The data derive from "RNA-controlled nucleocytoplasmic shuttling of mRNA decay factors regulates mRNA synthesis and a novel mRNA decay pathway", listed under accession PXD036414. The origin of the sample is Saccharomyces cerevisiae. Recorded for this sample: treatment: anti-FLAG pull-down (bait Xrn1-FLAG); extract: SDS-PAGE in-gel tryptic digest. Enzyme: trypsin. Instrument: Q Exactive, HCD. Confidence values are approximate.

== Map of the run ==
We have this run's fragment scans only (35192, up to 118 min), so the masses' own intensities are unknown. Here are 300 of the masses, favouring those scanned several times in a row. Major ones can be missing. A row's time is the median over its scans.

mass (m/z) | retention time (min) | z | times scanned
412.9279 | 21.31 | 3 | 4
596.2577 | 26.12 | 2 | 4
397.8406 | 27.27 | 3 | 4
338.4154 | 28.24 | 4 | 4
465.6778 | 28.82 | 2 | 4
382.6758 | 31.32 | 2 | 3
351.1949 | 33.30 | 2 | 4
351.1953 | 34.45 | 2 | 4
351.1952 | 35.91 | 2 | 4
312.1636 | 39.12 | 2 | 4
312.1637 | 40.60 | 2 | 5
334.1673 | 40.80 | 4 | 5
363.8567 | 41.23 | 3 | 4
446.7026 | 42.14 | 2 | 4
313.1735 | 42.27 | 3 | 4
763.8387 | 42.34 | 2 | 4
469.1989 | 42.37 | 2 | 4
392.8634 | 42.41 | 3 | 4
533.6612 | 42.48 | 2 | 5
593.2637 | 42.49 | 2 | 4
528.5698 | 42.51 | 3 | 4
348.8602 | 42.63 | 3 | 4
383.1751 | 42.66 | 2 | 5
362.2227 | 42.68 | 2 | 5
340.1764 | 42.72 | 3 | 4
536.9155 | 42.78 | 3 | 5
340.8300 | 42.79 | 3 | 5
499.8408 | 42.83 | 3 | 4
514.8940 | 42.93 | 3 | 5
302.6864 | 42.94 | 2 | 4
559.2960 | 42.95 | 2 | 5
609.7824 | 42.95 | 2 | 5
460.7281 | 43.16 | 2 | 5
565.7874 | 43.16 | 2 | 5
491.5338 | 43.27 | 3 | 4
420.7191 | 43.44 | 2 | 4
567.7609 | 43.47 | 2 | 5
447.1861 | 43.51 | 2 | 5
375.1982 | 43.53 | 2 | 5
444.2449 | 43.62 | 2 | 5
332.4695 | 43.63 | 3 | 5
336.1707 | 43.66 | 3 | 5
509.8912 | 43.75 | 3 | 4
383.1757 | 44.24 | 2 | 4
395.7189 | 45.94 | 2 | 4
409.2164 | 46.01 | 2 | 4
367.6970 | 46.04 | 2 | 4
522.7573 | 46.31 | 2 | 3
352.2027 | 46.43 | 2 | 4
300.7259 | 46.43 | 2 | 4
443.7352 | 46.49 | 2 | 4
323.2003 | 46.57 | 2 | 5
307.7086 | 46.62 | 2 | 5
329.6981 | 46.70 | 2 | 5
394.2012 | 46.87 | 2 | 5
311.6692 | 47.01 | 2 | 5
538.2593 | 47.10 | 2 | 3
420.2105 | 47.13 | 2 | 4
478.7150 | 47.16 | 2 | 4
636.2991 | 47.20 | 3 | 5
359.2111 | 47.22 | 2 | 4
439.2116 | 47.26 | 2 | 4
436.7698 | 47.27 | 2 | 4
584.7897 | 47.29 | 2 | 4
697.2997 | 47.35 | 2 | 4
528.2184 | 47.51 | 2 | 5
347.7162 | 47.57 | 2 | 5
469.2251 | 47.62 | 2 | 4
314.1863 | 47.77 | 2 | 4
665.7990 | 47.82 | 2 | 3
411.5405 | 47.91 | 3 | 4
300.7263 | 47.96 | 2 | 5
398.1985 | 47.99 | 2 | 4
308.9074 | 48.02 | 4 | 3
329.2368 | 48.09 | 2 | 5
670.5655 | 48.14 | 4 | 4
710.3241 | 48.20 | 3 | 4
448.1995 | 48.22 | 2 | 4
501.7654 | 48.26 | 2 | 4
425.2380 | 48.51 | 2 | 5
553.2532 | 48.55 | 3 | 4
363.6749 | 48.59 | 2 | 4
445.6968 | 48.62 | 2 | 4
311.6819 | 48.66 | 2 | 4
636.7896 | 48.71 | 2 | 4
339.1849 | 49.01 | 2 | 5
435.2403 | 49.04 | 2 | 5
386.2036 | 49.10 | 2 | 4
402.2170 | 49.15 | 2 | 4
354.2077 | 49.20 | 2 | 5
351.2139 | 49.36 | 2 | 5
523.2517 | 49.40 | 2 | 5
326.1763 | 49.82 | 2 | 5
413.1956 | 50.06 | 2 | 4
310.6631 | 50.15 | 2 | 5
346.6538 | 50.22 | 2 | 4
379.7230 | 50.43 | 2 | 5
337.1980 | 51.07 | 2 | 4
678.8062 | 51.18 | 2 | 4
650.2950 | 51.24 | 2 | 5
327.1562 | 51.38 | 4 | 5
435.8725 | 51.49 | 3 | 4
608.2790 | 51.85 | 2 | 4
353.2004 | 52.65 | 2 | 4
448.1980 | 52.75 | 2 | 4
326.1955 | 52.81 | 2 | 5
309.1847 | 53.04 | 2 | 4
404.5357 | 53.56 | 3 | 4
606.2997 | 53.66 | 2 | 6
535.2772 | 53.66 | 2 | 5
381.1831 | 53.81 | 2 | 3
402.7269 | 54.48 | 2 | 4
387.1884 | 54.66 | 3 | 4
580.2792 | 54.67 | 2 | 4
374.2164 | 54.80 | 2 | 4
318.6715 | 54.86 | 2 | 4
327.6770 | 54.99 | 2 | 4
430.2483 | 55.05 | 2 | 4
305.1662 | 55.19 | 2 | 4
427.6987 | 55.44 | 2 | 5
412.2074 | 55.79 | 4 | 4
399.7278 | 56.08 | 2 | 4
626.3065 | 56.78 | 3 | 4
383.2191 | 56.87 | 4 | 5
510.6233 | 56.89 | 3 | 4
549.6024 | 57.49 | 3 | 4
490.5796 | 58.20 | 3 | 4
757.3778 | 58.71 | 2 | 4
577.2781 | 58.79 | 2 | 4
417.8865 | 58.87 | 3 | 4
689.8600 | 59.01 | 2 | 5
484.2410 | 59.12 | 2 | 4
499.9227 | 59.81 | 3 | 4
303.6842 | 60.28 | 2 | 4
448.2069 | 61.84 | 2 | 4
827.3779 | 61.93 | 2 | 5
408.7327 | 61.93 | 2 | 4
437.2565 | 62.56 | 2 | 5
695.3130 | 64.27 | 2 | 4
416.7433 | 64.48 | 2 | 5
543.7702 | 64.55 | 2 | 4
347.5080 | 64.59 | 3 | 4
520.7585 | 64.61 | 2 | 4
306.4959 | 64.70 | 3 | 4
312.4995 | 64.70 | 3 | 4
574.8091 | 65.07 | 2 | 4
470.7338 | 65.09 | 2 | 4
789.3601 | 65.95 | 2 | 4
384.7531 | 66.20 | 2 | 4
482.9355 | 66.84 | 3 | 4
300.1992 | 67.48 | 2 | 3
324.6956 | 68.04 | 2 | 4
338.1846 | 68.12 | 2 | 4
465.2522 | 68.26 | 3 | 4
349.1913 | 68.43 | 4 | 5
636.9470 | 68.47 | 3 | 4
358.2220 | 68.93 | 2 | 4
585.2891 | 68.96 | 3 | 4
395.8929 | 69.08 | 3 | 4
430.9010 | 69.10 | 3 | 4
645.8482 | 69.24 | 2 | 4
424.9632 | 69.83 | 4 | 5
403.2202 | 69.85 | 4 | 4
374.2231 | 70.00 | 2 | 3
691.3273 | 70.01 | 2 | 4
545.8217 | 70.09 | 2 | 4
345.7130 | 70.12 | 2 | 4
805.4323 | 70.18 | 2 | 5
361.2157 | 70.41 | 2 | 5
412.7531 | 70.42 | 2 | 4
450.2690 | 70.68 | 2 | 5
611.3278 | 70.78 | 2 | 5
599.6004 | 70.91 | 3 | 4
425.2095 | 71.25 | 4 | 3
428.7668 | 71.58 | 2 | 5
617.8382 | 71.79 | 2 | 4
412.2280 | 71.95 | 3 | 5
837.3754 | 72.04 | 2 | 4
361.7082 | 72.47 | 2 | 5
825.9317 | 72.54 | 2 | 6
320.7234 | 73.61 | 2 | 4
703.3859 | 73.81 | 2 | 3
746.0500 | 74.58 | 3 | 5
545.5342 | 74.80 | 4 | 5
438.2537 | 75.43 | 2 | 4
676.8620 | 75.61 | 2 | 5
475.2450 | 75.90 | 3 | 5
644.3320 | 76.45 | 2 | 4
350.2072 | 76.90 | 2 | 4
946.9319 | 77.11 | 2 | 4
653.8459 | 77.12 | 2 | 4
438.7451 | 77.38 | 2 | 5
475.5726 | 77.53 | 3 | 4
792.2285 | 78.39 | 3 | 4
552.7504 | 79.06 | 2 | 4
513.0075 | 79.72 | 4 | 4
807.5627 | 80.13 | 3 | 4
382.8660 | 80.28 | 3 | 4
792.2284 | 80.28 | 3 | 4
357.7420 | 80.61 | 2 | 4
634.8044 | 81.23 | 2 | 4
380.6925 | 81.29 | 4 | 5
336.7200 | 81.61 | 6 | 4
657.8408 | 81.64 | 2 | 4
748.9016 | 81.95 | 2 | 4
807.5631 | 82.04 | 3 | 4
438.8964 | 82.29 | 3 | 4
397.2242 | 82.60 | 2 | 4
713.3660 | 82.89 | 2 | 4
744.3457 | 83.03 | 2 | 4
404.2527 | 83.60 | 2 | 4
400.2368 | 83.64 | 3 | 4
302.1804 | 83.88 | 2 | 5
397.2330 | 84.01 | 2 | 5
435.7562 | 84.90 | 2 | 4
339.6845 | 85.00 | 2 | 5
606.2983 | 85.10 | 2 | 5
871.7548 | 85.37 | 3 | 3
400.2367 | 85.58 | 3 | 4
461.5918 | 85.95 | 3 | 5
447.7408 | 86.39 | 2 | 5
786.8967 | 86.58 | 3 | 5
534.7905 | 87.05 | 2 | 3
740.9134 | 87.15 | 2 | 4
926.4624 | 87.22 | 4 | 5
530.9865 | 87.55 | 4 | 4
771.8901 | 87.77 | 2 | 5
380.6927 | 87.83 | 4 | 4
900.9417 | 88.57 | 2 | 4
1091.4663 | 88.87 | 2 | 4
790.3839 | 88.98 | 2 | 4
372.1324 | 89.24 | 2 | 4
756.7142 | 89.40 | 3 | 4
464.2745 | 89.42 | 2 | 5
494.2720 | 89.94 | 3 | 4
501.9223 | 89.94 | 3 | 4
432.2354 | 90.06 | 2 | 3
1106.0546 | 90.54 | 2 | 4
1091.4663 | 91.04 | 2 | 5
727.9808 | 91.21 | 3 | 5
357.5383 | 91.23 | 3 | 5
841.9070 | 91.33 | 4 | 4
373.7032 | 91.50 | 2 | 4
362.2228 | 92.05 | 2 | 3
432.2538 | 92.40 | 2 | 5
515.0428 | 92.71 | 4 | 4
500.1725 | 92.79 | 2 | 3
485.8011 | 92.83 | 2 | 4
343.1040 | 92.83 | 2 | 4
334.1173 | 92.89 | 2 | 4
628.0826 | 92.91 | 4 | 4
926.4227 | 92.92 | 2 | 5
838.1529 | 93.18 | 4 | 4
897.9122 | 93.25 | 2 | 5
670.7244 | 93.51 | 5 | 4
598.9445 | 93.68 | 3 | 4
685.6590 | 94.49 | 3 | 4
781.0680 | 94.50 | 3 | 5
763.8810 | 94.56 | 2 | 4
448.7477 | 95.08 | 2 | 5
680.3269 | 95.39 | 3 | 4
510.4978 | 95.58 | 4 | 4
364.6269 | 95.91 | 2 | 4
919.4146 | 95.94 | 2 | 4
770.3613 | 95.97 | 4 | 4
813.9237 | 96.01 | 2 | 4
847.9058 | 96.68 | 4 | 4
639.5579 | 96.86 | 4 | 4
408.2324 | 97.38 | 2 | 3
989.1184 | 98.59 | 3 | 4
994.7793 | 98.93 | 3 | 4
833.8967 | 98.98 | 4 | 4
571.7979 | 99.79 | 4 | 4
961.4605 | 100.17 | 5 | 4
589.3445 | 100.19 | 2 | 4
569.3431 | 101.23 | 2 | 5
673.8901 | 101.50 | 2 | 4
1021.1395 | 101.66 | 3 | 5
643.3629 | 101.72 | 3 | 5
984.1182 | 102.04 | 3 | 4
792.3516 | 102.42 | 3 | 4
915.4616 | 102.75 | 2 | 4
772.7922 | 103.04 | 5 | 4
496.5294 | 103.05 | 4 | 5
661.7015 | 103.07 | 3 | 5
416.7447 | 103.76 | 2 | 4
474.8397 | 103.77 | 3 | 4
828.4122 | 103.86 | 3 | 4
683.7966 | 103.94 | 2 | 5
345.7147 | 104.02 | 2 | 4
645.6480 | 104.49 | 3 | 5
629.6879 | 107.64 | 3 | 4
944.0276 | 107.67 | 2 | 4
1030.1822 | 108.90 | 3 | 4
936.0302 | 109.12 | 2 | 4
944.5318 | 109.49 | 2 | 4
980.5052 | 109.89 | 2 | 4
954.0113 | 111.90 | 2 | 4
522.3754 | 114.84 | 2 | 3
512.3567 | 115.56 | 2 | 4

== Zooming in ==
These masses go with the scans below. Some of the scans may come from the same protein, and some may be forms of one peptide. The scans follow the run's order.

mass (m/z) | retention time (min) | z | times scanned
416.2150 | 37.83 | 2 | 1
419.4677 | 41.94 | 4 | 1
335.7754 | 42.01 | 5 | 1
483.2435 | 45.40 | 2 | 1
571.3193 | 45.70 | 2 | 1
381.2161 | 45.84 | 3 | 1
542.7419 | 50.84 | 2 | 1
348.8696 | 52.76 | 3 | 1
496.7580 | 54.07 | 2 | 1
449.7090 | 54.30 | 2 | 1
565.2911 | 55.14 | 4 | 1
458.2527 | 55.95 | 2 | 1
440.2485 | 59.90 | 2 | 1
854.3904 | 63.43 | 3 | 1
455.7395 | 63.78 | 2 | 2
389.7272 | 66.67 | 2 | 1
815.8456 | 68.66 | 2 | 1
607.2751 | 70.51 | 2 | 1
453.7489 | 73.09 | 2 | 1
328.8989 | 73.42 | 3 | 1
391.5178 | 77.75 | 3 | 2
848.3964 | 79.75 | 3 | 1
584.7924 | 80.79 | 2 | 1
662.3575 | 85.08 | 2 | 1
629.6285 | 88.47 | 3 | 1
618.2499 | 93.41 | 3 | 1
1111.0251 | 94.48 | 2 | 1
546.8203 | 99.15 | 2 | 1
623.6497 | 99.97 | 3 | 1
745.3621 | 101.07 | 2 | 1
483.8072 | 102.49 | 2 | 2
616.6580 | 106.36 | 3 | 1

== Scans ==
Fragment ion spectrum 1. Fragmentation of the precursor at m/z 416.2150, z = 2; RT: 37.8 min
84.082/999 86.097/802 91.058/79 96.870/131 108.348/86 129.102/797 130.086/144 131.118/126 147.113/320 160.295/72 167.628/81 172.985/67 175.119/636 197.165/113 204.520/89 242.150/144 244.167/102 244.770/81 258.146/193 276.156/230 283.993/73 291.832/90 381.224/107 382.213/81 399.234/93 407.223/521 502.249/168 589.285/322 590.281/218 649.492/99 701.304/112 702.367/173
Candidates: {"KNDETPK": 0.50, "LQDETPK picked at isotope +1": 0.10}
The evidence is split between these peptides.
Protein: Pachytene arrest protein SAE3 (SAE3, P89114), if the peptide is right
Peak labels for the first candidate: y1 = 147.113, y2 = 244.167, y5 = 589.285, y1-H2O = 129.102, y1-NH3 = 130.086, immonium K-NH3 = 84.082

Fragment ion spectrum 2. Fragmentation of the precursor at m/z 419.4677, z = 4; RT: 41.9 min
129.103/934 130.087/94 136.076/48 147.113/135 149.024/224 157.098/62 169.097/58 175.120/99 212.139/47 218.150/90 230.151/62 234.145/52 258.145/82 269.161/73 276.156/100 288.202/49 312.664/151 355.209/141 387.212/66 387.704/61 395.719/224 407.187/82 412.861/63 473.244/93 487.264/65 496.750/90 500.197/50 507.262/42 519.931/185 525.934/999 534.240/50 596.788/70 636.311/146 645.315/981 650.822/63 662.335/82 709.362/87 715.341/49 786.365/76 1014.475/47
Candidates: {"VGTKPAESDKKEEEK": 0.99}
Protein: Eukaryotic peptide chain release factor GTP-binding subunit (SUP35, P05453)
Peak labels: y1 = 147.113, y2 = 276.156, y4 = 534.240, y5 = 662.335, y6^2+ = 395.719, y8^2+ = 496.750, y10^2+ = 596.788, y11^2+ = 645.315, y12^2+ = 709.362, y12^3+ = 473.244, y14^3+ = 525.934, b2 = 157.098, b3 = 258.145, b10^2+ = 507.262, y1-NH3 = 130.087, y11-H2O^2+ = 636.311, a2 = 129.103, a3 = 230.151, internal PA = 169.097, internal PAESD = 500.197

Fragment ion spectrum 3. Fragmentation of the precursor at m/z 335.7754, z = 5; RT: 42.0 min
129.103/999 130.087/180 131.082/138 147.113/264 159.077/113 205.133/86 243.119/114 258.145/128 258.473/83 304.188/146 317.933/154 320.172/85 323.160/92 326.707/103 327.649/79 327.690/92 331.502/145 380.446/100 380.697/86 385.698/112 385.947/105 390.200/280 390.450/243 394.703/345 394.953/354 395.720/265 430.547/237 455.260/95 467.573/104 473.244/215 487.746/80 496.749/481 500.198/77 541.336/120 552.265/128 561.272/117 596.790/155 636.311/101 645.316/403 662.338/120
Same neutral mass as scan 2, in a different charge state and at about the same time. Shared peaks include scan 2's b3, y1, y5, y6^2+, y8^2+, y10^2+, y11^2+ and y12^3+.
Candidates: {"VGTKPAESDKKEEEK": 0.90}
Protein: Eukaryotic peptide chain release factor GTP-binding subunit (SUP35, P05453)
Peak labels: y1 = 147.113, y5 = 662.338, y6^2+ = 395.720, y8^2+ = 496.749, y8^3+ = 331.502, y9^2+ = 561.272, y10^2+ = 596.790, y11^2+ = 645.316, y11^3+ = 430.547, y12^3+ = 473.244, b3 = 258.145, y1-NH3 = 130.087, y5-NH3^2+ = 323.160, y8-H2O^2+ = 487.746, y9-H2O^2+ = 552.265, y11-H2O^2+ = 636.311, a2 = 129.103, internal GT-CO = 131.082, internal GT = 159.077, internal PAESD = 500.198

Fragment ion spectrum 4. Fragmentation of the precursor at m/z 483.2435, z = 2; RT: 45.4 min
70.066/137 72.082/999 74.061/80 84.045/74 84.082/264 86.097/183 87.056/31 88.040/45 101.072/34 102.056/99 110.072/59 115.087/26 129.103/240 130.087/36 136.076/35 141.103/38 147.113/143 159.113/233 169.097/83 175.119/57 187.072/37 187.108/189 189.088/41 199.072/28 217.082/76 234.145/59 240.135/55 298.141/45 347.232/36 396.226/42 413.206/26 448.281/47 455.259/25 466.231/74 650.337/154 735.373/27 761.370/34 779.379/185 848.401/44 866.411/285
Candidates: {"VSESDTTVK": 0.99}
Protein: Serine/threonine-protein kinase PKH1 (PKH1, Q03407)
Peak labels: y1 = 147.113, y3 = 347.232, y4 = 448.281, y6 = 650.337, y7 = 779.379, y8 = 866.411, b2 = 187.108, y1-H2O = 129.103, y1-NH3 = 130.087, y7-H2O = 761.370, y8-H2O = 848.401, b2-H2O = 169.097, b3-H2O = 298.141, a2 = 159.113, internal SE-CO = 189.088, internal SE-H2O = 199.072, internal SE = 217.082, immonium V = 72.082, immonium T = 74.061, immonium E-H2O = 84.045, immonium K-NH3 = 84.082, immonium D = 88.040, immonium E = 102.056

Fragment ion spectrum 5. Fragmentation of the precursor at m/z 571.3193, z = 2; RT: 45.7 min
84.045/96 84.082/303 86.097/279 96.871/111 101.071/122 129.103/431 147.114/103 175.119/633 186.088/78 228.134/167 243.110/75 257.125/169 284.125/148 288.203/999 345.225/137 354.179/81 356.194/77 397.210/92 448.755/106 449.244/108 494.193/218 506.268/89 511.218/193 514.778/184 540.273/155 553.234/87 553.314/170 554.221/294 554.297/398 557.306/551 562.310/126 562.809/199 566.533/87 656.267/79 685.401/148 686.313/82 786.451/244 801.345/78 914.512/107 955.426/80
Candidates: {"LNQTKPDAVR": 0.99}
Protein: Elongator complex protein 1 (IKI3, Q06706)
Peak labels: y1 = 175.119, y3 = 345.225, y5 = 557.306, y6 = 685.401, y7 = 786.451, y8 = 914.512, y9^2+ = 514.778, b2 = 228.134, b3 = 356.194, y5-NH3 = 540.273, y8-H2O^2+ = 448.755, y8-NH3^2+ = 449.244, y9-NH3^2+ = 506.268, precursor-NH3^2+ = 562.809, internal NQ = 243.110, internal PDA = 284.125, immonium Q-NH3 = 84.045, immonium K-NH3 = 84.082, immonium L/I = 86.097, immonium Q = 101.071

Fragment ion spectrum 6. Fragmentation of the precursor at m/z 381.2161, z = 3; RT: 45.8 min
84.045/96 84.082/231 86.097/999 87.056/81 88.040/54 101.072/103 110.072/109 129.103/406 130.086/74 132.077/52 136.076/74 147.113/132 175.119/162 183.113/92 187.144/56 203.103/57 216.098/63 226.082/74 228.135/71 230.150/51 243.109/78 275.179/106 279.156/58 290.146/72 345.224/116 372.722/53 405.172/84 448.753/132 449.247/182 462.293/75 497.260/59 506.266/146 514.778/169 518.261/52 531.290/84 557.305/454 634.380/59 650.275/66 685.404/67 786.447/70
Same neutral mass as scan 5, at another charge and at about the same time. Shared peaks include that scan's b2, y1, y3, y5, y6, y7 and y9^2+.
Candidates: {"LNQTKPDAVR": 0.99}
Protein: Elongator complex protein 1 (IKI3, Q06706)
Peak labels: y1 = 175.119, y3 = 345.224, y5 = 557.305, y5^2+ = 279.156, y6 = 685.404, y7 = 786.447, y9^2+ = 514.778, b2 = 228.135, y8-H2O^2+ = 448.753, y8-NH3^2+ = 449.247, y9-NH3^2+ = 506.266, internal TK = 230.150, internal NQ = 243.109, immonium Q-NH3 = 84.045, immonium K-NH3 = 84.082, immonium L/I = 86.097, immonium N = 87.056, immonium D = 88.040, immonium Q = 101.072

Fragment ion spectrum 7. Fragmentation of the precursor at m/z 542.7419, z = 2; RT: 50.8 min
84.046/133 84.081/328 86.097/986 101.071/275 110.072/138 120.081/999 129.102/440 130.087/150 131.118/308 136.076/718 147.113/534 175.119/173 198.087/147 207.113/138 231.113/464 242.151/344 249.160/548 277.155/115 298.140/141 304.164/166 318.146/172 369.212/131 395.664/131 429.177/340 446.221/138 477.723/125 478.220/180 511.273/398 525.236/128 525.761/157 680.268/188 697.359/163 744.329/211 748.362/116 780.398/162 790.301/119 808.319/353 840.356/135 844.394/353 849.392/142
Candidates: {"YLQNM[Oxidation]DER": 0.60}
Protein: Serine/threonine-protein kinase PKH1 (PKH1, Q03407), if the peptide is right
Peak labels: y1 = 175.119, y2 = 304.164, y5 = 680.268, y6 = 808.319, b2 = 277.155, y6-CH4SO = 744.329, y6-H2O^2+ = 395.664, a2 = 249.160, immonium E-H2O = 84.046, immonium L/I = 86.097, immonium Q = 101.071, immonium Y = 136.076

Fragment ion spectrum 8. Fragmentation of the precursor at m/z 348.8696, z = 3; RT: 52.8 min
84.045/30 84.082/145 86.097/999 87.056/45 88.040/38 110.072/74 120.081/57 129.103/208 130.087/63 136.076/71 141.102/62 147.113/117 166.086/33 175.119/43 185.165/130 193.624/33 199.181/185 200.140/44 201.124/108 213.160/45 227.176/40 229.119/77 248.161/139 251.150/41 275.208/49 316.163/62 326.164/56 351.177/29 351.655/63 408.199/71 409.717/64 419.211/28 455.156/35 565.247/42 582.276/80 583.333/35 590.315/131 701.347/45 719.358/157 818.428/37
Candidates: {"IIVEADEKK": 0.99}
Protein: DNA-directed RNA polymerase III subunit RPC2 (RET1, P22276)
Peak labels: y1 = 147.113, y2 = 275.208, y5 = 590.315, y6 = 719.358, y7 = 818.428, y7^2+ = 409.717, b2 = 227.176, y1-H2O = 129.103, y1-NH3 = 130.087, y3-H2O^2+ = 193.624, y6-H2O = 701.347, y6-H2O^2+ = 351.177, a2 = 199.181, internal IV-CO = 185.165, internal VE-CO = 201.124, internal IV = 213.160, internal VE = 229.119, immonium E-H2O = 84.045, immonium K-NH3 = 84.082, immonium L/I = 86.097, immonium D = 88.040

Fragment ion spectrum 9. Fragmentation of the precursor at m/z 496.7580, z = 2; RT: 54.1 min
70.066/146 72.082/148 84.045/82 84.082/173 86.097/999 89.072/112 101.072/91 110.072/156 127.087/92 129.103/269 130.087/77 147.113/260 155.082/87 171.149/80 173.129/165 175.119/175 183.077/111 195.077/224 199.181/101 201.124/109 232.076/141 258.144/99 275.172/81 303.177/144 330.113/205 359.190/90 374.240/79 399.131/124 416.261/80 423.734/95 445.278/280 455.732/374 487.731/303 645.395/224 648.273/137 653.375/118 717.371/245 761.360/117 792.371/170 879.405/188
Candidates: {"EAM[Oxidation]SIAVQK": 0.99}
Protein: Elongator complex protein 1 (IKI3, Q06706)
Peak labels: y1 = 147.113, y2 = 275.172, y3 = 374.240, y4 = 445.278, y6 = 645.395, y1-H2O = 129.103, y1-NH3 = 130.087, y2-NH3 = 258.144, b2-H2O = 183.077, b3-H2O = 330.113, immonium V = 72.082, immonium E-H2O = 84.045, immonium K-NH3 = 84.082, immonium L/I = 86.097, immonium Q = 101.072

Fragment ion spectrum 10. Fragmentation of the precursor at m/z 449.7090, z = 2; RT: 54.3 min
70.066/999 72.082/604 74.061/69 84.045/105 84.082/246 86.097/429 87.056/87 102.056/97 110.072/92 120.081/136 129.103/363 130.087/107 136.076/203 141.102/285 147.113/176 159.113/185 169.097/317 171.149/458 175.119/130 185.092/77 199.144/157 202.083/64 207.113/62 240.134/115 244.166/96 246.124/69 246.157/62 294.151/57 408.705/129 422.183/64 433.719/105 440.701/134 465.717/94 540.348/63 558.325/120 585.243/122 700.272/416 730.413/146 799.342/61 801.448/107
Candidates: {"VVDYSC[Carbamidomethyl]R": 0.99}
Protein: FKBP12-associated protein 1 (FAP1, P53971)
Peak labels: y1 = 175.119, y3 = 422.183, y4 = 585.243, y5 = 700.272, y6 = 799.342, b2 = 199.144, a2 = 171.149, precursor-H2O^2+ = 440.701, immonium V = 72.082, immonium Y = 136.076

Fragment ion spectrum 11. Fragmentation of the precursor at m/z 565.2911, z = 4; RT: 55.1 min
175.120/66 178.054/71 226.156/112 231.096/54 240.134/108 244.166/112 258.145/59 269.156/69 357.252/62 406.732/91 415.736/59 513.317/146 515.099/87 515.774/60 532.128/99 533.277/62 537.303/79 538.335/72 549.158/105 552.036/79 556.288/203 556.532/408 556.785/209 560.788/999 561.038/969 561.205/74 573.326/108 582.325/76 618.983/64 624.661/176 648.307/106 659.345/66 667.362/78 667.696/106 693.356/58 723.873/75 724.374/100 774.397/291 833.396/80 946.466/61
Candidates: {"EEKPVQTEEKTEEKSELPK": 0.99}
Protein: Eukaryotic peptide chain release factor GTP-binding subunit (SUP35, P05453)
Peak labels: y2 = 244.166, y3 = 357.252, y5 = 573.326, y7^2+ = 415.736, y11^2+ = 659.345, y12^2+ = 723.873, y13^2+ = 774.397, y16^3+ = 624.661, y17^3+ = 667.362, y2-H2O = 226.156, y7-H2O^2+ = 406.732, b6-H2O = 693.356, a2 = 231.096, precursor-H2O^4+ = 560.788, precursor-NH3^4+ = 561.038, internal EK-H2O = 240.134, internal EK = 258.145, y17^3+ M+1 = 667.696, y12^2+ M+1 = 724.374

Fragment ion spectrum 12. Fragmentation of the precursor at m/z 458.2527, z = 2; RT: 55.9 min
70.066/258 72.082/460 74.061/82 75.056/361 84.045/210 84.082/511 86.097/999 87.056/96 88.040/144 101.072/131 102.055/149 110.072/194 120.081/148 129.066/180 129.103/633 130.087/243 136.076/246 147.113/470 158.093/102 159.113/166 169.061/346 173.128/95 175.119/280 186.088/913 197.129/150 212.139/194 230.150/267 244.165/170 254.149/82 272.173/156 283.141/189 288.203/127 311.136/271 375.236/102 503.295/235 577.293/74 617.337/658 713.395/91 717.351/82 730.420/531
Candidates: {"GQINSQLR": 0.99}
Protein: Elongator complex protein 1 (IKI3, Q06706)
Peak labels: y1 = 175.119, y2 = 288.203, y4 = 503.295, y5 = 617.337, y6 = 730.420, b2 = 186.088, y6-NH3 = 713.395, b2-NH3 = 169.061, a2 = 158.093, immonium Q-NH3 = 84.045, immonium L/I = 86.097, immonium N = 87.056, immonium Q = 101.072

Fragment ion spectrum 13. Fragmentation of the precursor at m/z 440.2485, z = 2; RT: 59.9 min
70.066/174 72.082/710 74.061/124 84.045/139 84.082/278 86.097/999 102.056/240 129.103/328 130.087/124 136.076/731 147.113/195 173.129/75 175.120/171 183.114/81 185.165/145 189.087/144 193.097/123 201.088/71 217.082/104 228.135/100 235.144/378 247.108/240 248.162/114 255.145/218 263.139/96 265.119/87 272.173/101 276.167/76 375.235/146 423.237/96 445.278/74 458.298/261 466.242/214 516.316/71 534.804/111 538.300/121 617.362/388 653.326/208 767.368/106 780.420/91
Candidates: {"VYTAGLQK": 0.90}
Protein: Argininosuccinate lyase (ARG4, P04076)
Peak labels: y1 = 147.113, y4 = 445.278, y5 = 516.316, y6 = 617.362, y7 = 780.420, b2 = 263.139, y1-H2O = 129.103, y1-NH3 = 130.087, a2 = 235.144, internal YT-H2O = 247.108, internal YT = 265.119, immonium V = 72.082, immonium T = 74.061, immonium Q-NH3 = 84.045, immonium K-NH3 = 84.082, immonium L/I = 86.097, immonium Y = 136.076
Probably co-isolated: LNDYVTR, 2+, precursor 440.73. Ions: y1 = 175.120, b2 = 228.135, y2 = 276.167, y3 = 375.235, y4 = 538.300, y5 = 653.326, y6 = 767.368

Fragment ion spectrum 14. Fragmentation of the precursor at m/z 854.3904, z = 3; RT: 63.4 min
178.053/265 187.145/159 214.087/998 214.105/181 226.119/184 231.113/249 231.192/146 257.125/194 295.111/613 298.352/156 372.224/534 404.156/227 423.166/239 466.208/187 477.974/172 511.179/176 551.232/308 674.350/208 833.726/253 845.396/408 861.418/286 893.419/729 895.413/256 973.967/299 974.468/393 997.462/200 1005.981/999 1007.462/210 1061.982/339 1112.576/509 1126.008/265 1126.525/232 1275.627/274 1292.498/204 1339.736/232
Candidates: {"FM[Oxidation]QQPQPEHM[Oxidation]YPVNQSNTPQK": 0.90}
Protein: Protein WHI3 (WHI3, P34761)
Peak labels: y3 = 372.224, y6 = 674.350, y10 = 1112.576, y11 = 1275.627, y15^2+ = 893.419, y17^2+ = 1005.981, b2 = 295.111, b3 = 423.166, b4 = 551.232, y15-CH4SO^2+ = 861.418, y17-NH3^2+ = 997.462, b2-CH4SO = 231.113, internal QP = 226.119, internal QQ = 257.125

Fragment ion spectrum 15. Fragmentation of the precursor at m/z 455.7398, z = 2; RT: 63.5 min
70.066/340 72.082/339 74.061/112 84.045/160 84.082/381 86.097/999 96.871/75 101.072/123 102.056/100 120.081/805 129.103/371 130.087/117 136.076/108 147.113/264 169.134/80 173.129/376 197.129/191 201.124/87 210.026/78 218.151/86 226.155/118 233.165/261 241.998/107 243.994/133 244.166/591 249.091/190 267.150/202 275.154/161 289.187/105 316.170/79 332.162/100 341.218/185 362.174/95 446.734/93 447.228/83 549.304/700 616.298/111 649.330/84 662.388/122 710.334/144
Candidates: {"M[Oxidation]TIPYAAK": 0.99}
Protein: DNA-directed RNA polymerase III subunit RPC2 (RET1, P22276)
Peak labels: y1 = 147.113, y2 = 218.151, y3 = 289.187, y5 = 549.304, y5^2+ = 275.154, y6 = 662.388, b2 = 249.091, b3 = 362.174, y1-H2O = 129.103, y1-NH3 = 130.087, y2-NH3 = 201.124, precursor-H2O^2+ = 446.734, precursor-NH3^2+ = 447.228, internal PYA = 332.162, immonium P = 70.066, immonium T = 74.061, immonium K-NH3 = 84.082, immonium L/I = 86.097, immonium Y = 136.076

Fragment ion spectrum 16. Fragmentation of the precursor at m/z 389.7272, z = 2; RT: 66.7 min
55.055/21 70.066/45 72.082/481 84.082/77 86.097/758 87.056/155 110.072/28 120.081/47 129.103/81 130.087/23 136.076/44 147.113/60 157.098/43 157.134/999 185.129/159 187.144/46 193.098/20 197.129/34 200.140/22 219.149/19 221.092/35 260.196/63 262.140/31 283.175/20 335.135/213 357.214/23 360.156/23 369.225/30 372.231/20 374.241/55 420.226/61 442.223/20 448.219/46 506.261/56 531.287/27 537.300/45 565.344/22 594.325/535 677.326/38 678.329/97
Candidates: {"AIGYNIK": 0.99}
Protein: Eukaryotic peptide chain release factor GTP-binding subunit (SUP35, P05453)
Peak labels: y1 = 147.113, y2 = 260.196, y3 = 374.241, y4 = 537.300, y5 = 594.325, b2 = 185.129, y1-H2O = 129.103, y1-NH3 = 130.087, y3-NH3 = 357.214, a2 = 157.134, internal GY-CO = 193.098, internal GY = 221.092, internal GYN = 335.135, internal IGYN = 448.219, immonium K-NH3 = 84.082, immonium L/I = 86.097, immonium N = 87.056, immonium Y = 136.076

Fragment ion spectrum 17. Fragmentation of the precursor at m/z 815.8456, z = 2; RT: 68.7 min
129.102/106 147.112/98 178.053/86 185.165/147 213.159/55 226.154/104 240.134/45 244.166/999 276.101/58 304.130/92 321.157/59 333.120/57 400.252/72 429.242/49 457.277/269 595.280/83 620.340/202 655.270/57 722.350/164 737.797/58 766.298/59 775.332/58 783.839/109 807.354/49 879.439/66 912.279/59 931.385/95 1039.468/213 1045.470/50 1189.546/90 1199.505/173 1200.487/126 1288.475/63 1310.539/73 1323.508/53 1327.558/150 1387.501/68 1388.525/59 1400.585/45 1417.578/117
Candidates: {"VGM[Oxidation]QC[Carbamidomethyl]C[Carbamidomethyl]C[Carbamidomethyl]VYGGVPK": 0.99}
Protein: ATP-dependent RNA helicase DBP3 (DBP3, P20447)
Peak labels: y1 = 147.112, y2 = 244.166, y4 = 400.252, y5 = 457.277, y6 = 620.340, y8 = 879.439, y9 = 1039.468, y10 = 1199.505, y11 = 1327.558, y12^2+ = 737.797, y13^2+ = 766.298, b3 = 304.130, b7 = 912.279, b11 = 1288.475, b12 = 1387.501, y2-H2O = 226.154, y11-NH3 = 1310.539, b3-CH4SO = 240.134, a2 = 129.102, internal M[Oxidation]Q = 276.101, internal GM[Oxidation]Q = 333.120

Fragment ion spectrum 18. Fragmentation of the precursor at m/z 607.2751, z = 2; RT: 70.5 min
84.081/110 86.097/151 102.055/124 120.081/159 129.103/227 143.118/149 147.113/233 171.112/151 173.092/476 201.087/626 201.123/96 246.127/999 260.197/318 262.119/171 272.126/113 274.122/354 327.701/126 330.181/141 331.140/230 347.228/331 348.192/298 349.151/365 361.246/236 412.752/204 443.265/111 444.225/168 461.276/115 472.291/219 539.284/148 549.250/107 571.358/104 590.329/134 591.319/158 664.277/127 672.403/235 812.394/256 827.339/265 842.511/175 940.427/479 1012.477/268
Candidates: {"C[Carbamidomethyl]ILYDADESK": 0.99}
Protein: DNA-directed RNA polymerase III subunit RPC2 (RET1, P22276)
Peak labels: y1 = 147.113, y5 = 549.250, y6 = 664.277, y7 = 827.339, y8 = 940.427, b2 = 274.122, y1-H2O = 129.103, a2 = 246.127, immonium K-NH3 = 84.081, immonium L/I = 86.097, immonium E = 102.055

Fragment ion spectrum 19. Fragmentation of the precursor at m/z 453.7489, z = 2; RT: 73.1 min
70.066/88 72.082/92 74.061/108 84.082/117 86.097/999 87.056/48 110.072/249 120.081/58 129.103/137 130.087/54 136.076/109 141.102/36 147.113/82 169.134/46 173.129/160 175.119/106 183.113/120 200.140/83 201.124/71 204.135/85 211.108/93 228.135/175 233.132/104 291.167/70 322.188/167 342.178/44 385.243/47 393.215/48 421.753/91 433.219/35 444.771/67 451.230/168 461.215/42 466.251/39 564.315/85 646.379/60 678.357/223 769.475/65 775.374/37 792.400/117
Candidates: {"M[Oxidation]IELISGK": 0.75}
Protein: DNA-directed RNA polymerase III subunit RPC2 (RET1, P22276), if the peptide is right
Peak labels: y1 = 147.113, y2 = 204.135, y3 = 291.167, y6 = 646.379, y1-H2O = 129.103, y1-NH3 = 130.087, a2 = 233.132, precursor-CH4SO^2+ = 421.753, immonium K-NH3 = 84.082, immonium L/I = 86.097

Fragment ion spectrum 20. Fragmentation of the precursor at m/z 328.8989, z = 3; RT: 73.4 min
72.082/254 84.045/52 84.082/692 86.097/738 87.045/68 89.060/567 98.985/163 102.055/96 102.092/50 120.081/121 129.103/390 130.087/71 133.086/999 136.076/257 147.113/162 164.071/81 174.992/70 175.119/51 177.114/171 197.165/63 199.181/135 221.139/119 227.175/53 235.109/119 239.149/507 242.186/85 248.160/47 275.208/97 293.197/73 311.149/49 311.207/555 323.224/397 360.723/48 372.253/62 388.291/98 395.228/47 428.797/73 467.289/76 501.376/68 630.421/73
Candidates: {"KLLELLKK": 0.80, "KILEILKK": 0.15}
Mass alone cannot separate the I and L versions.
Protein: ATP-dependent RNA helicase DBP3 (DBP3, P20447) (or a close relative)
Peak labels for the first candidate: y1 = 147.113, y2 = 275.208, y3 = 388.291, y4 = 501.376, y5 = 630.421, y6^2+ = 372.253, y7^2+ = 428.797, b2 = 242.186, y1-H2O = 129.103, y1-NH3 = 130.087, b4-NH3 = 467.289, precursor-NH3^3+ = 323.224, immonium E-H2O = 84.045, immonium K-NH3 = 84.082, immonium L/I = 86.097, immonium E = 102.055

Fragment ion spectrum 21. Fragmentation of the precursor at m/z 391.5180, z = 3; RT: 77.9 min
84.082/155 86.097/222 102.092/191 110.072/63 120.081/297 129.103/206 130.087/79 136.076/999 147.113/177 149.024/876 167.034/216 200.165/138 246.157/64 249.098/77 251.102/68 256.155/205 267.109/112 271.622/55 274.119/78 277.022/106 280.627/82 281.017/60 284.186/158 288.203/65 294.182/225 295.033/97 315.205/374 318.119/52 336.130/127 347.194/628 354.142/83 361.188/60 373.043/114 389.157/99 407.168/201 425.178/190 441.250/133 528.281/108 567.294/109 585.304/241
Candidates: {"EHSAYGSFFK": 0.99}
Protein: ATP-dependent RNA helicase DBP3 (DBP3, P20447)
Peak labels: y1 = 147.113, y2 = 294.182, y3 = 441.250, y4 = 528.281, y5 = 585.304, b2 = 267.109, b3 = 354.142, b4 = 425.178, y1-H2O = 129.103, y1-NH3 = 130.087, y5-H2O = 567.294, b2-H2O = 249.098, b3-H2O = 336.130, b4-H2O = 407.168, immonium K-NH3 = 84.082, immonium H = 110.072, immonium F = 120.081, immonium Y = 136.076

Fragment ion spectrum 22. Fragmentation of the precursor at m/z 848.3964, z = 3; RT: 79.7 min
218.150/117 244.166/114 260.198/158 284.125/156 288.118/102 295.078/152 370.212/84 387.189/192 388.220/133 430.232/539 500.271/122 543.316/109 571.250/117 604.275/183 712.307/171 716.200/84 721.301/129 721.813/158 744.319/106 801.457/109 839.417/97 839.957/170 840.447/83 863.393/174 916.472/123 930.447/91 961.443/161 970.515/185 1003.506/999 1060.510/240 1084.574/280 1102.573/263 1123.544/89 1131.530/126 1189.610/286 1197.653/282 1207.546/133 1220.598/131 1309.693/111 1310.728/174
Candidates: {"GPEPSHIDQVM[Oxidation]M[Oxidation]SVSDNDQALIK": 0.90}
Protein: DNA-directed RNA polymerase III subunit RPC2 (RET1, P22276)
Peak labels: y2 = 260.198, y7 = 801.457, y8 = 916.472, y9 = 1003.506, y10 = 1102.573, y11 = 1189.610, b3 = 284.125, b9 = 961.443, b10 = 1060.510, b11 = 1207.546, b11^2+ = 604.275, y10-H2O = 1084.574, b13-H2O^2+ = 712.307, internal M[Oxidation]M[Oxidation] = 295.078

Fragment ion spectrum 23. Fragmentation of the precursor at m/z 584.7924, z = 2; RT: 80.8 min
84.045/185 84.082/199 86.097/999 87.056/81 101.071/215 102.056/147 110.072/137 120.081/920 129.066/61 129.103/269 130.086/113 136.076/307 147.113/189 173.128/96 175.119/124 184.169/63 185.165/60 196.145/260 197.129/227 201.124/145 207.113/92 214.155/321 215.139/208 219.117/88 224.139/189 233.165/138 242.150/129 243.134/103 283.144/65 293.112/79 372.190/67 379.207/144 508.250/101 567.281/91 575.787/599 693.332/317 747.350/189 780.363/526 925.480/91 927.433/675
Candidates: {"QLFSGQEGFR": 0.99}
Protein: Protein WHI3 (WHI3, P34761)
Peak labels: y1 = 175.119, y3 = 379.207, y4 = 508.250, y6 = 693.332, y7 = 780.363, y8 = 927.433, b2 = 242.150, b2-H2O = 224.139, b3-NH3 = 372.190, a1 = 101.071, a2 = 214.155, precursor-H2O^2+ = 575.787, immonium E-H2O = 84.045, immonium L/I = 86.097, immonium E = 102.056, immonium F = 120.081

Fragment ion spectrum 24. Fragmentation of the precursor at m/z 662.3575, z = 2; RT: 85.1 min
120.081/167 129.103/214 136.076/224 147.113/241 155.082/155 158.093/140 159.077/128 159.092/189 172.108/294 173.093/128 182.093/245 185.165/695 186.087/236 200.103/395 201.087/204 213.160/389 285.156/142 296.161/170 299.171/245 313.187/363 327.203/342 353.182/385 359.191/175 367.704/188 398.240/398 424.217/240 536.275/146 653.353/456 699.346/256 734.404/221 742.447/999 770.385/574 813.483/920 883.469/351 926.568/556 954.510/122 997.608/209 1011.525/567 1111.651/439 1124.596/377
Candidates: {"QAIGAIAYNQFK": 0.99}
Protein: DNA-directed RNA polymerase III subunit RPC2 (RET1, P22276)
Peak labels: y1 = 147.113, y5 = 699.346, y6 = 770.385, y7 = 883.469, y8 = 954.510, y9 = 1011.525, b2 = 200.103, b3 = 313.187, y1-H2O = 129.103, b2-H2O = 182.093, b3-NH3 = 296.161, b4-NH3 = 353.182, b5-NH3 = 424.217, a2 = 172.108, precursor-H2O^2+ = 653.353, immonium F = 120.081, immonium Y = 136.076

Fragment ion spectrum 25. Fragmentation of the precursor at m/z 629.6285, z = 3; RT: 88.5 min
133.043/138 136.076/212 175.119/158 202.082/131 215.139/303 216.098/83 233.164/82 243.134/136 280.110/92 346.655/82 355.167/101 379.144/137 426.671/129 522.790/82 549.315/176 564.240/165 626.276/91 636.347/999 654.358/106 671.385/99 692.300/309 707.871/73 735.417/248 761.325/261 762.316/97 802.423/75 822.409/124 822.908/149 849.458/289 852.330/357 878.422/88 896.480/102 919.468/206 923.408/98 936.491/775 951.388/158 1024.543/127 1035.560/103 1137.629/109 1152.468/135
Candidates: {"ERYDQC[Carbamidomethyl]VSNVSNFLR": 0.90}
Protein: Eukaryotic peptide chain release factor GTP-binding subunit (SUP35, P05453)
Peak labels: y1 = 175.119, y4 = 549.315, y5 = 636.347, y6 = 735.417, y7 = 849.458, y8 = 936.491, y9 = 1035.560, b4 = 564.240, b5 = 692.300, b5^2+ = 346.655, b6 = 852.330, b6^2+ = 426.671, b9 = 1152.468, b10^2+ = 626.276, y8-NH3 = 919.468, internal SN = 202.082, immonium C(cam) = 133.043, immonium Y = 136.076
Probably co-isolated: IENDNYIQEIHELQK, 3+, precursor 629.32. Ions: b2 = 243.134, y5 = 654.358, y7 = 896.480, y8 = 1024.543, y9 = 1137.629

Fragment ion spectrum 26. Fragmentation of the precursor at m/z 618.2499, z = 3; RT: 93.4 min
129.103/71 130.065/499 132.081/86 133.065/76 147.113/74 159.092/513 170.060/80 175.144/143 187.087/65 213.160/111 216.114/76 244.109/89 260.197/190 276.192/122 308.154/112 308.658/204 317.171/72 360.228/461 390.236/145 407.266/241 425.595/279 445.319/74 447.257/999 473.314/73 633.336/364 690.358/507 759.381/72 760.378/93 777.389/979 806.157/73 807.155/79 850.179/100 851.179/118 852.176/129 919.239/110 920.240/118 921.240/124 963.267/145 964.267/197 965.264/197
Candidates: no peptide assigned

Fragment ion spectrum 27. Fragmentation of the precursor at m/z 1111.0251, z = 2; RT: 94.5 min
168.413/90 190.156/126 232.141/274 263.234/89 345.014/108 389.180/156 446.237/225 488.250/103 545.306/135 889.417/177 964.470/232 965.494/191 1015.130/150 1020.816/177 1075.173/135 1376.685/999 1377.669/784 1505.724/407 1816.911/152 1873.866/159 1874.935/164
Candidates: {"M[Oxidation]AQ[Deamidated]GPTLEPFDNGTSLVVDGR": 0.70, "M[Oxidation]AQGPTLEPFDNGTSLVVDGR picked at isotope +1": 0.15}
Either deamidation, or the instrument picked a heavier isotope.
Protein: Elongator complex protein 1 (IKI3, Q06706)
Peak labels for the first candidate: y2 = 232.141, y4 = 446.237, y5 = 545.306, y13 = 1376.685, y14 = 1505.724, y17 = 1816.911

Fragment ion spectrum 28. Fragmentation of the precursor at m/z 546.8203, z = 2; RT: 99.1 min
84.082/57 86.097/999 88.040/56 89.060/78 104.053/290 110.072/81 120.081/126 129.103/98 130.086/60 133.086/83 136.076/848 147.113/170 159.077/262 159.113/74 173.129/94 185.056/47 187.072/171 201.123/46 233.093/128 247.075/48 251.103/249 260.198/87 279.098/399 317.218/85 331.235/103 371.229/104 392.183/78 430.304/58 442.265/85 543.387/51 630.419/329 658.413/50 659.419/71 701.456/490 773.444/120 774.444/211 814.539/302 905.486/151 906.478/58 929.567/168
Candidates: {"YDIASLVAIK": 0.99}
Protein: Elongator complex protein 1 (IKI3, Q06706)
Peak labels: y1 = 147.113, y2 = 260.198, y3 = 331.235, y4 = 430.304, y5 = 543.387, y6 = 630.419, y7 = 701.456, y8 = 814.539, y9 = 929.567, b2 = 279.098, b3 = 392.183, y1-H2O = 129.103, y1-NH3 = 130.086, a2 = 251.103, internal AS = 159.077, internal SL-CO = 173.129, internal SL = 201.123, internal ASLV = 371.229, immonium K-NH3 = 84.082, immonium L/I = 86.097, immonium D = 88.040, immonium Y = 136.076

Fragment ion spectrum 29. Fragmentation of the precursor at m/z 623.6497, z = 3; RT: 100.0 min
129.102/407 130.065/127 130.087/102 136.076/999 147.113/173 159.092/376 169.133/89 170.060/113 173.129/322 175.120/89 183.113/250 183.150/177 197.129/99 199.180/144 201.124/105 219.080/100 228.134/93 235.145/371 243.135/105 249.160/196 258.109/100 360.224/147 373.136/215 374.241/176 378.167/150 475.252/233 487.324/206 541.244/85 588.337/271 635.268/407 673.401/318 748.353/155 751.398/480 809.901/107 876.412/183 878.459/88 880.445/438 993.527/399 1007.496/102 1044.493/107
Candidates: {"YVDAADIQLEYLDNVK": 0.99}
Protein: Elongator complex protein 1 (IKI3, Q06706)
Peak labels: y1 = 147.113, y3 = 360.224, y4 = 475.252, y5 = 588.337, y6 = 751.398, y7 = 880.445, y8 = 993.527, b3 = 378.167, b6 = 635.268, b7 = 748.353, b8 = 876.412, y1-H2O = 129.102, y1-NH3 = 130.087, a2 = 235.145, internal LE = 243.135, internal DAA = 258.109, internal DAAD = 373.136, immonium Y = 136.076

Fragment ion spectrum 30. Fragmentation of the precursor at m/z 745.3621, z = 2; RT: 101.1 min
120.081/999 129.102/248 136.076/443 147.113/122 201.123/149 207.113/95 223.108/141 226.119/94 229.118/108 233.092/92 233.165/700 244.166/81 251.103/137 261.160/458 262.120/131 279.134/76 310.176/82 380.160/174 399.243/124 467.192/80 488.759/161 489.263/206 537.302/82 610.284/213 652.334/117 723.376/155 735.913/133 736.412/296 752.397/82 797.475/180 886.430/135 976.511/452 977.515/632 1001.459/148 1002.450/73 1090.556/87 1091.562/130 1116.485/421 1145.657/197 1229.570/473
Candidates: {"FLIDDYLGNYEK": 0.98}
Protein: Elongator complex protein 1 (IKI3, Q06706)
Peak labels: y1 = 147.113, y5 = 610.284, y7 = 886.430, y8 = 1001.459, y9 = 1116.485, y10 = 1229.570, b2 = 261.160, y1-H2O = 129.102, a2 = 233.165, internal ID-CO = 201.123, internal ID = 229.118, immonium F = 120.081, immonium Y = 136.076

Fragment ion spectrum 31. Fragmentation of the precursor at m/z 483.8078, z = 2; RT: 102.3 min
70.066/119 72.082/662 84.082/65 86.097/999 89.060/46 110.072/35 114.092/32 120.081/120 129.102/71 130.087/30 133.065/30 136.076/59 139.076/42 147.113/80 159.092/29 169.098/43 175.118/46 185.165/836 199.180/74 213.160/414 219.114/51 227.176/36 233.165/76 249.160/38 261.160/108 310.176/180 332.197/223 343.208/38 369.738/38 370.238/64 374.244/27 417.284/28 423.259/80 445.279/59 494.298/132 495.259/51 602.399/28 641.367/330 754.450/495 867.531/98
Candidates: {"VLIFALYK": 0.99}
Protein: ATP-dependent RNA helicase DBP3 (DBP3, P20447)
Peak labels: y1 = 147.113, y2 = 310.176, y3 = 423.259, y4 = 494.298, y5 = 641.367, y6 = 754.450, y7 = 867.531, b2 = 213.160, y1-H2O = 129.102, y1-NH3 = 130.087, a2 = 185.165, internal LI-CO = 199.180, internal FA = 219.114, internal LI = 227.176, internal IF-CO = 233.165, internal IF = 261.160, internal IFA = 332.197, internal LIF = 374.244, internal LIFA = 445.279, internal FALY = 495.259, immonium V = 72.082, immonium K-NH3 = 84.082, immonium L/I = 86.097, immonium F = 120.081, immonium Y = 136.076

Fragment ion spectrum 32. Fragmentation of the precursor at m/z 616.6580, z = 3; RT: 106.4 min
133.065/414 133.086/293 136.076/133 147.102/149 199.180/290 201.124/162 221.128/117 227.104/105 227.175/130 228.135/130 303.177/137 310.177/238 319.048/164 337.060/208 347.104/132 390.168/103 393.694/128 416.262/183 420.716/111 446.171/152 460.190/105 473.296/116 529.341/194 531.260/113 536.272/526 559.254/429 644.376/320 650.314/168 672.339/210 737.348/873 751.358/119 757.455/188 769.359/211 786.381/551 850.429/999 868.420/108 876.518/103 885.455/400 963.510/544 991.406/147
Candidates: {"IC[Carbamidomethyl]DAVLNVLLSNPEYK": 0.99}
Protein: Elongator complex protein 1 (IKI3, Q06706)
Peak labels: y2 = 310.177, y4 = 536.272, y5 = 650.314, y6 = 737.348, y7 = 850.429, y8 = 963.510, b4 = 460.190, b5 = 559.254, b6 = 672.339, b7 = 786.381, b8 = 885.455, b7-NH3 = 769.359, b8-NH3 = 868.420, a5 = 531.260, internal LL-CO = 199.180, internal LS = 201.124, internal PE = 227.104, internal LL = 227.175, internal LN = 228.135, internal C[Carbamidomethyl]DA = 347.104, internal PEY = 390.168, internal C[Carbamidomethyl]DAV = 446.171, immonium Y = 136.076

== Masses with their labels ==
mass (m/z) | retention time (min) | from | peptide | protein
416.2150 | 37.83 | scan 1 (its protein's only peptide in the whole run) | KNDETPK (uncertain) | SAE3, if the peptide is right (rests on one peptide)
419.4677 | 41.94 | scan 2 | VGTKPAESDKKEEEK | SUP35
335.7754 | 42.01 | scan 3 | VGTKPAESDKKEEEK | SUP35
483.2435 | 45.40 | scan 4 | VSESDTTVK | PKH1
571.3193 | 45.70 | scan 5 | LNQTKPDAVR | IKI3
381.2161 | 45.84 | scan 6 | LNQTKPDAVR | IKI3
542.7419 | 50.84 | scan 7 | YLQNM[Oxidation]DER (uncertain) | PKH1, if the peptide is right
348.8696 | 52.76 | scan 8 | IIVEADEKK | RET1
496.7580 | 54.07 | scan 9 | EAM[Oxidation]SIAVQK | IKI3
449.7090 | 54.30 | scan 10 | VVDYSC[Carbamidomethyl]R | FAP1
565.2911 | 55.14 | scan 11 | EEKPVQTEEKTEEKSELPK | SUP35
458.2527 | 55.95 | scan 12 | GQINSQLR | IKI3
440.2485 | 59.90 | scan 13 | VYTAGLQK | ARG4
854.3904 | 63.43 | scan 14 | FM[Oxidation]QQPQPEHM[Oxidation]YPVNQSNTPQK | WHI3
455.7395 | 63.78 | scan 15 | M[Oxidation]TIPYAAK | RET1
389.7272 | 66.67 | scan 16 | AIGYNIK | SUP35
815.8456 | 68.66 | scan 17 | VGM[Oxidation]QC[Carbamidomethyl]C[Carbamidomethyl]C[Carbamidomethyl]VYGGVPK | DBP3
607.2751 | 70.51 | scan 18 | C[Carbamidomethyl]ILYDADESK | RET1
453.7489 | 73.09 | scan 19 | M[Oxidation]IELISGK (uncertain) | RET1, if the peptide is right
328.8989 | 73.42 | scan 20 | KLLELLKK (I or L uncertain) | DBP3 (or a close relative)
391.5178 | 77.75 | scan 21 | EHSAYGSFFK | DBP3
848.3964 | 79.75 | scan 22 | GPEPSHIDQVM[Oxidation]M[Oxidation]SVSDNDQALIK | RET1
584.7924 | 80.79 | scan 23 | QLFSGQEGFR | WHI3
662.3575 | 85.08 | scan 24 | QAIGAIAYNQFK | RET1
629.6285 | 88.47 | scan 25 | ERYDQC[Carbamidomethyl]VSNVSNFLR | SUP35
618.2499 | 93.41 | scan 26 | unknown | -
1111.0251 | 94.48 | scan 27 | M[Oxidation]AQ[Deamidated]GPTLEPFDNGTSLVVDGR (uncertain) | IKI3
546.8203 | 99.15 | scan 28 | YDIASLVAIK | IKI3
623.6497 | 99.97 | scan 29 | YVDAADIQLEYLDNVK | IKI3
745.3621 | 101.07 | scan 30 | FLIDDYLGNYEK | IKI3
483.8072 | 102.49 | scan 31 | VLIFALYK | DBP3
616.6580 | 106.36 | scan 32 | IC[Carbamidomethyl]DAVLNVLLSNPEYK | IKI3

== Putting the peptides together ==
- Scans 2, 3, 11, 16 and 25: 4 peptides of Eukaryotic peptide chain release factor GTP-binding subunit (SUP35, P05453). These scans cover residues 161-175, 196-214 and 418-439 of its 685 residues.
- Scans 5, 6, 9, 12, 27, 28, 29, 30 and 32: 8 peptides of Elongator complex protein 1 (IKI3, Q06706). These scans cover residues 428-448, 858-873, 968-979, 1066-1074, 1096-1111, 1123-1132, 1163-1170 and 1266-1275 of its 1349 residues.
- Scans 8, 15, 18, 22 and 24: 5 peptides of DNA-directed RNA polymerase III subunit RPC2 (RET1, P22276). These scans cover residues 161-170, 205-213, 708-719, 875-897 and 1119-1126 of its 1149 residues. Scan 19 may belong here too.
- Scans 14 and 23: 2 peptides of Protein WHI3 (WHI3, P34761). These scans cover residues 462-482 and 556-565 of its 661 residues.
- Scans 17, 20, 21 and 31: 4 peptides of ATP-dependent RNA helicase DBP3 (DBP3, P20447). These scans cover residues 209-222, 344-351, 362-369 and 500-509 of its 523 residues. 1 of the peptides could also come from a close relative.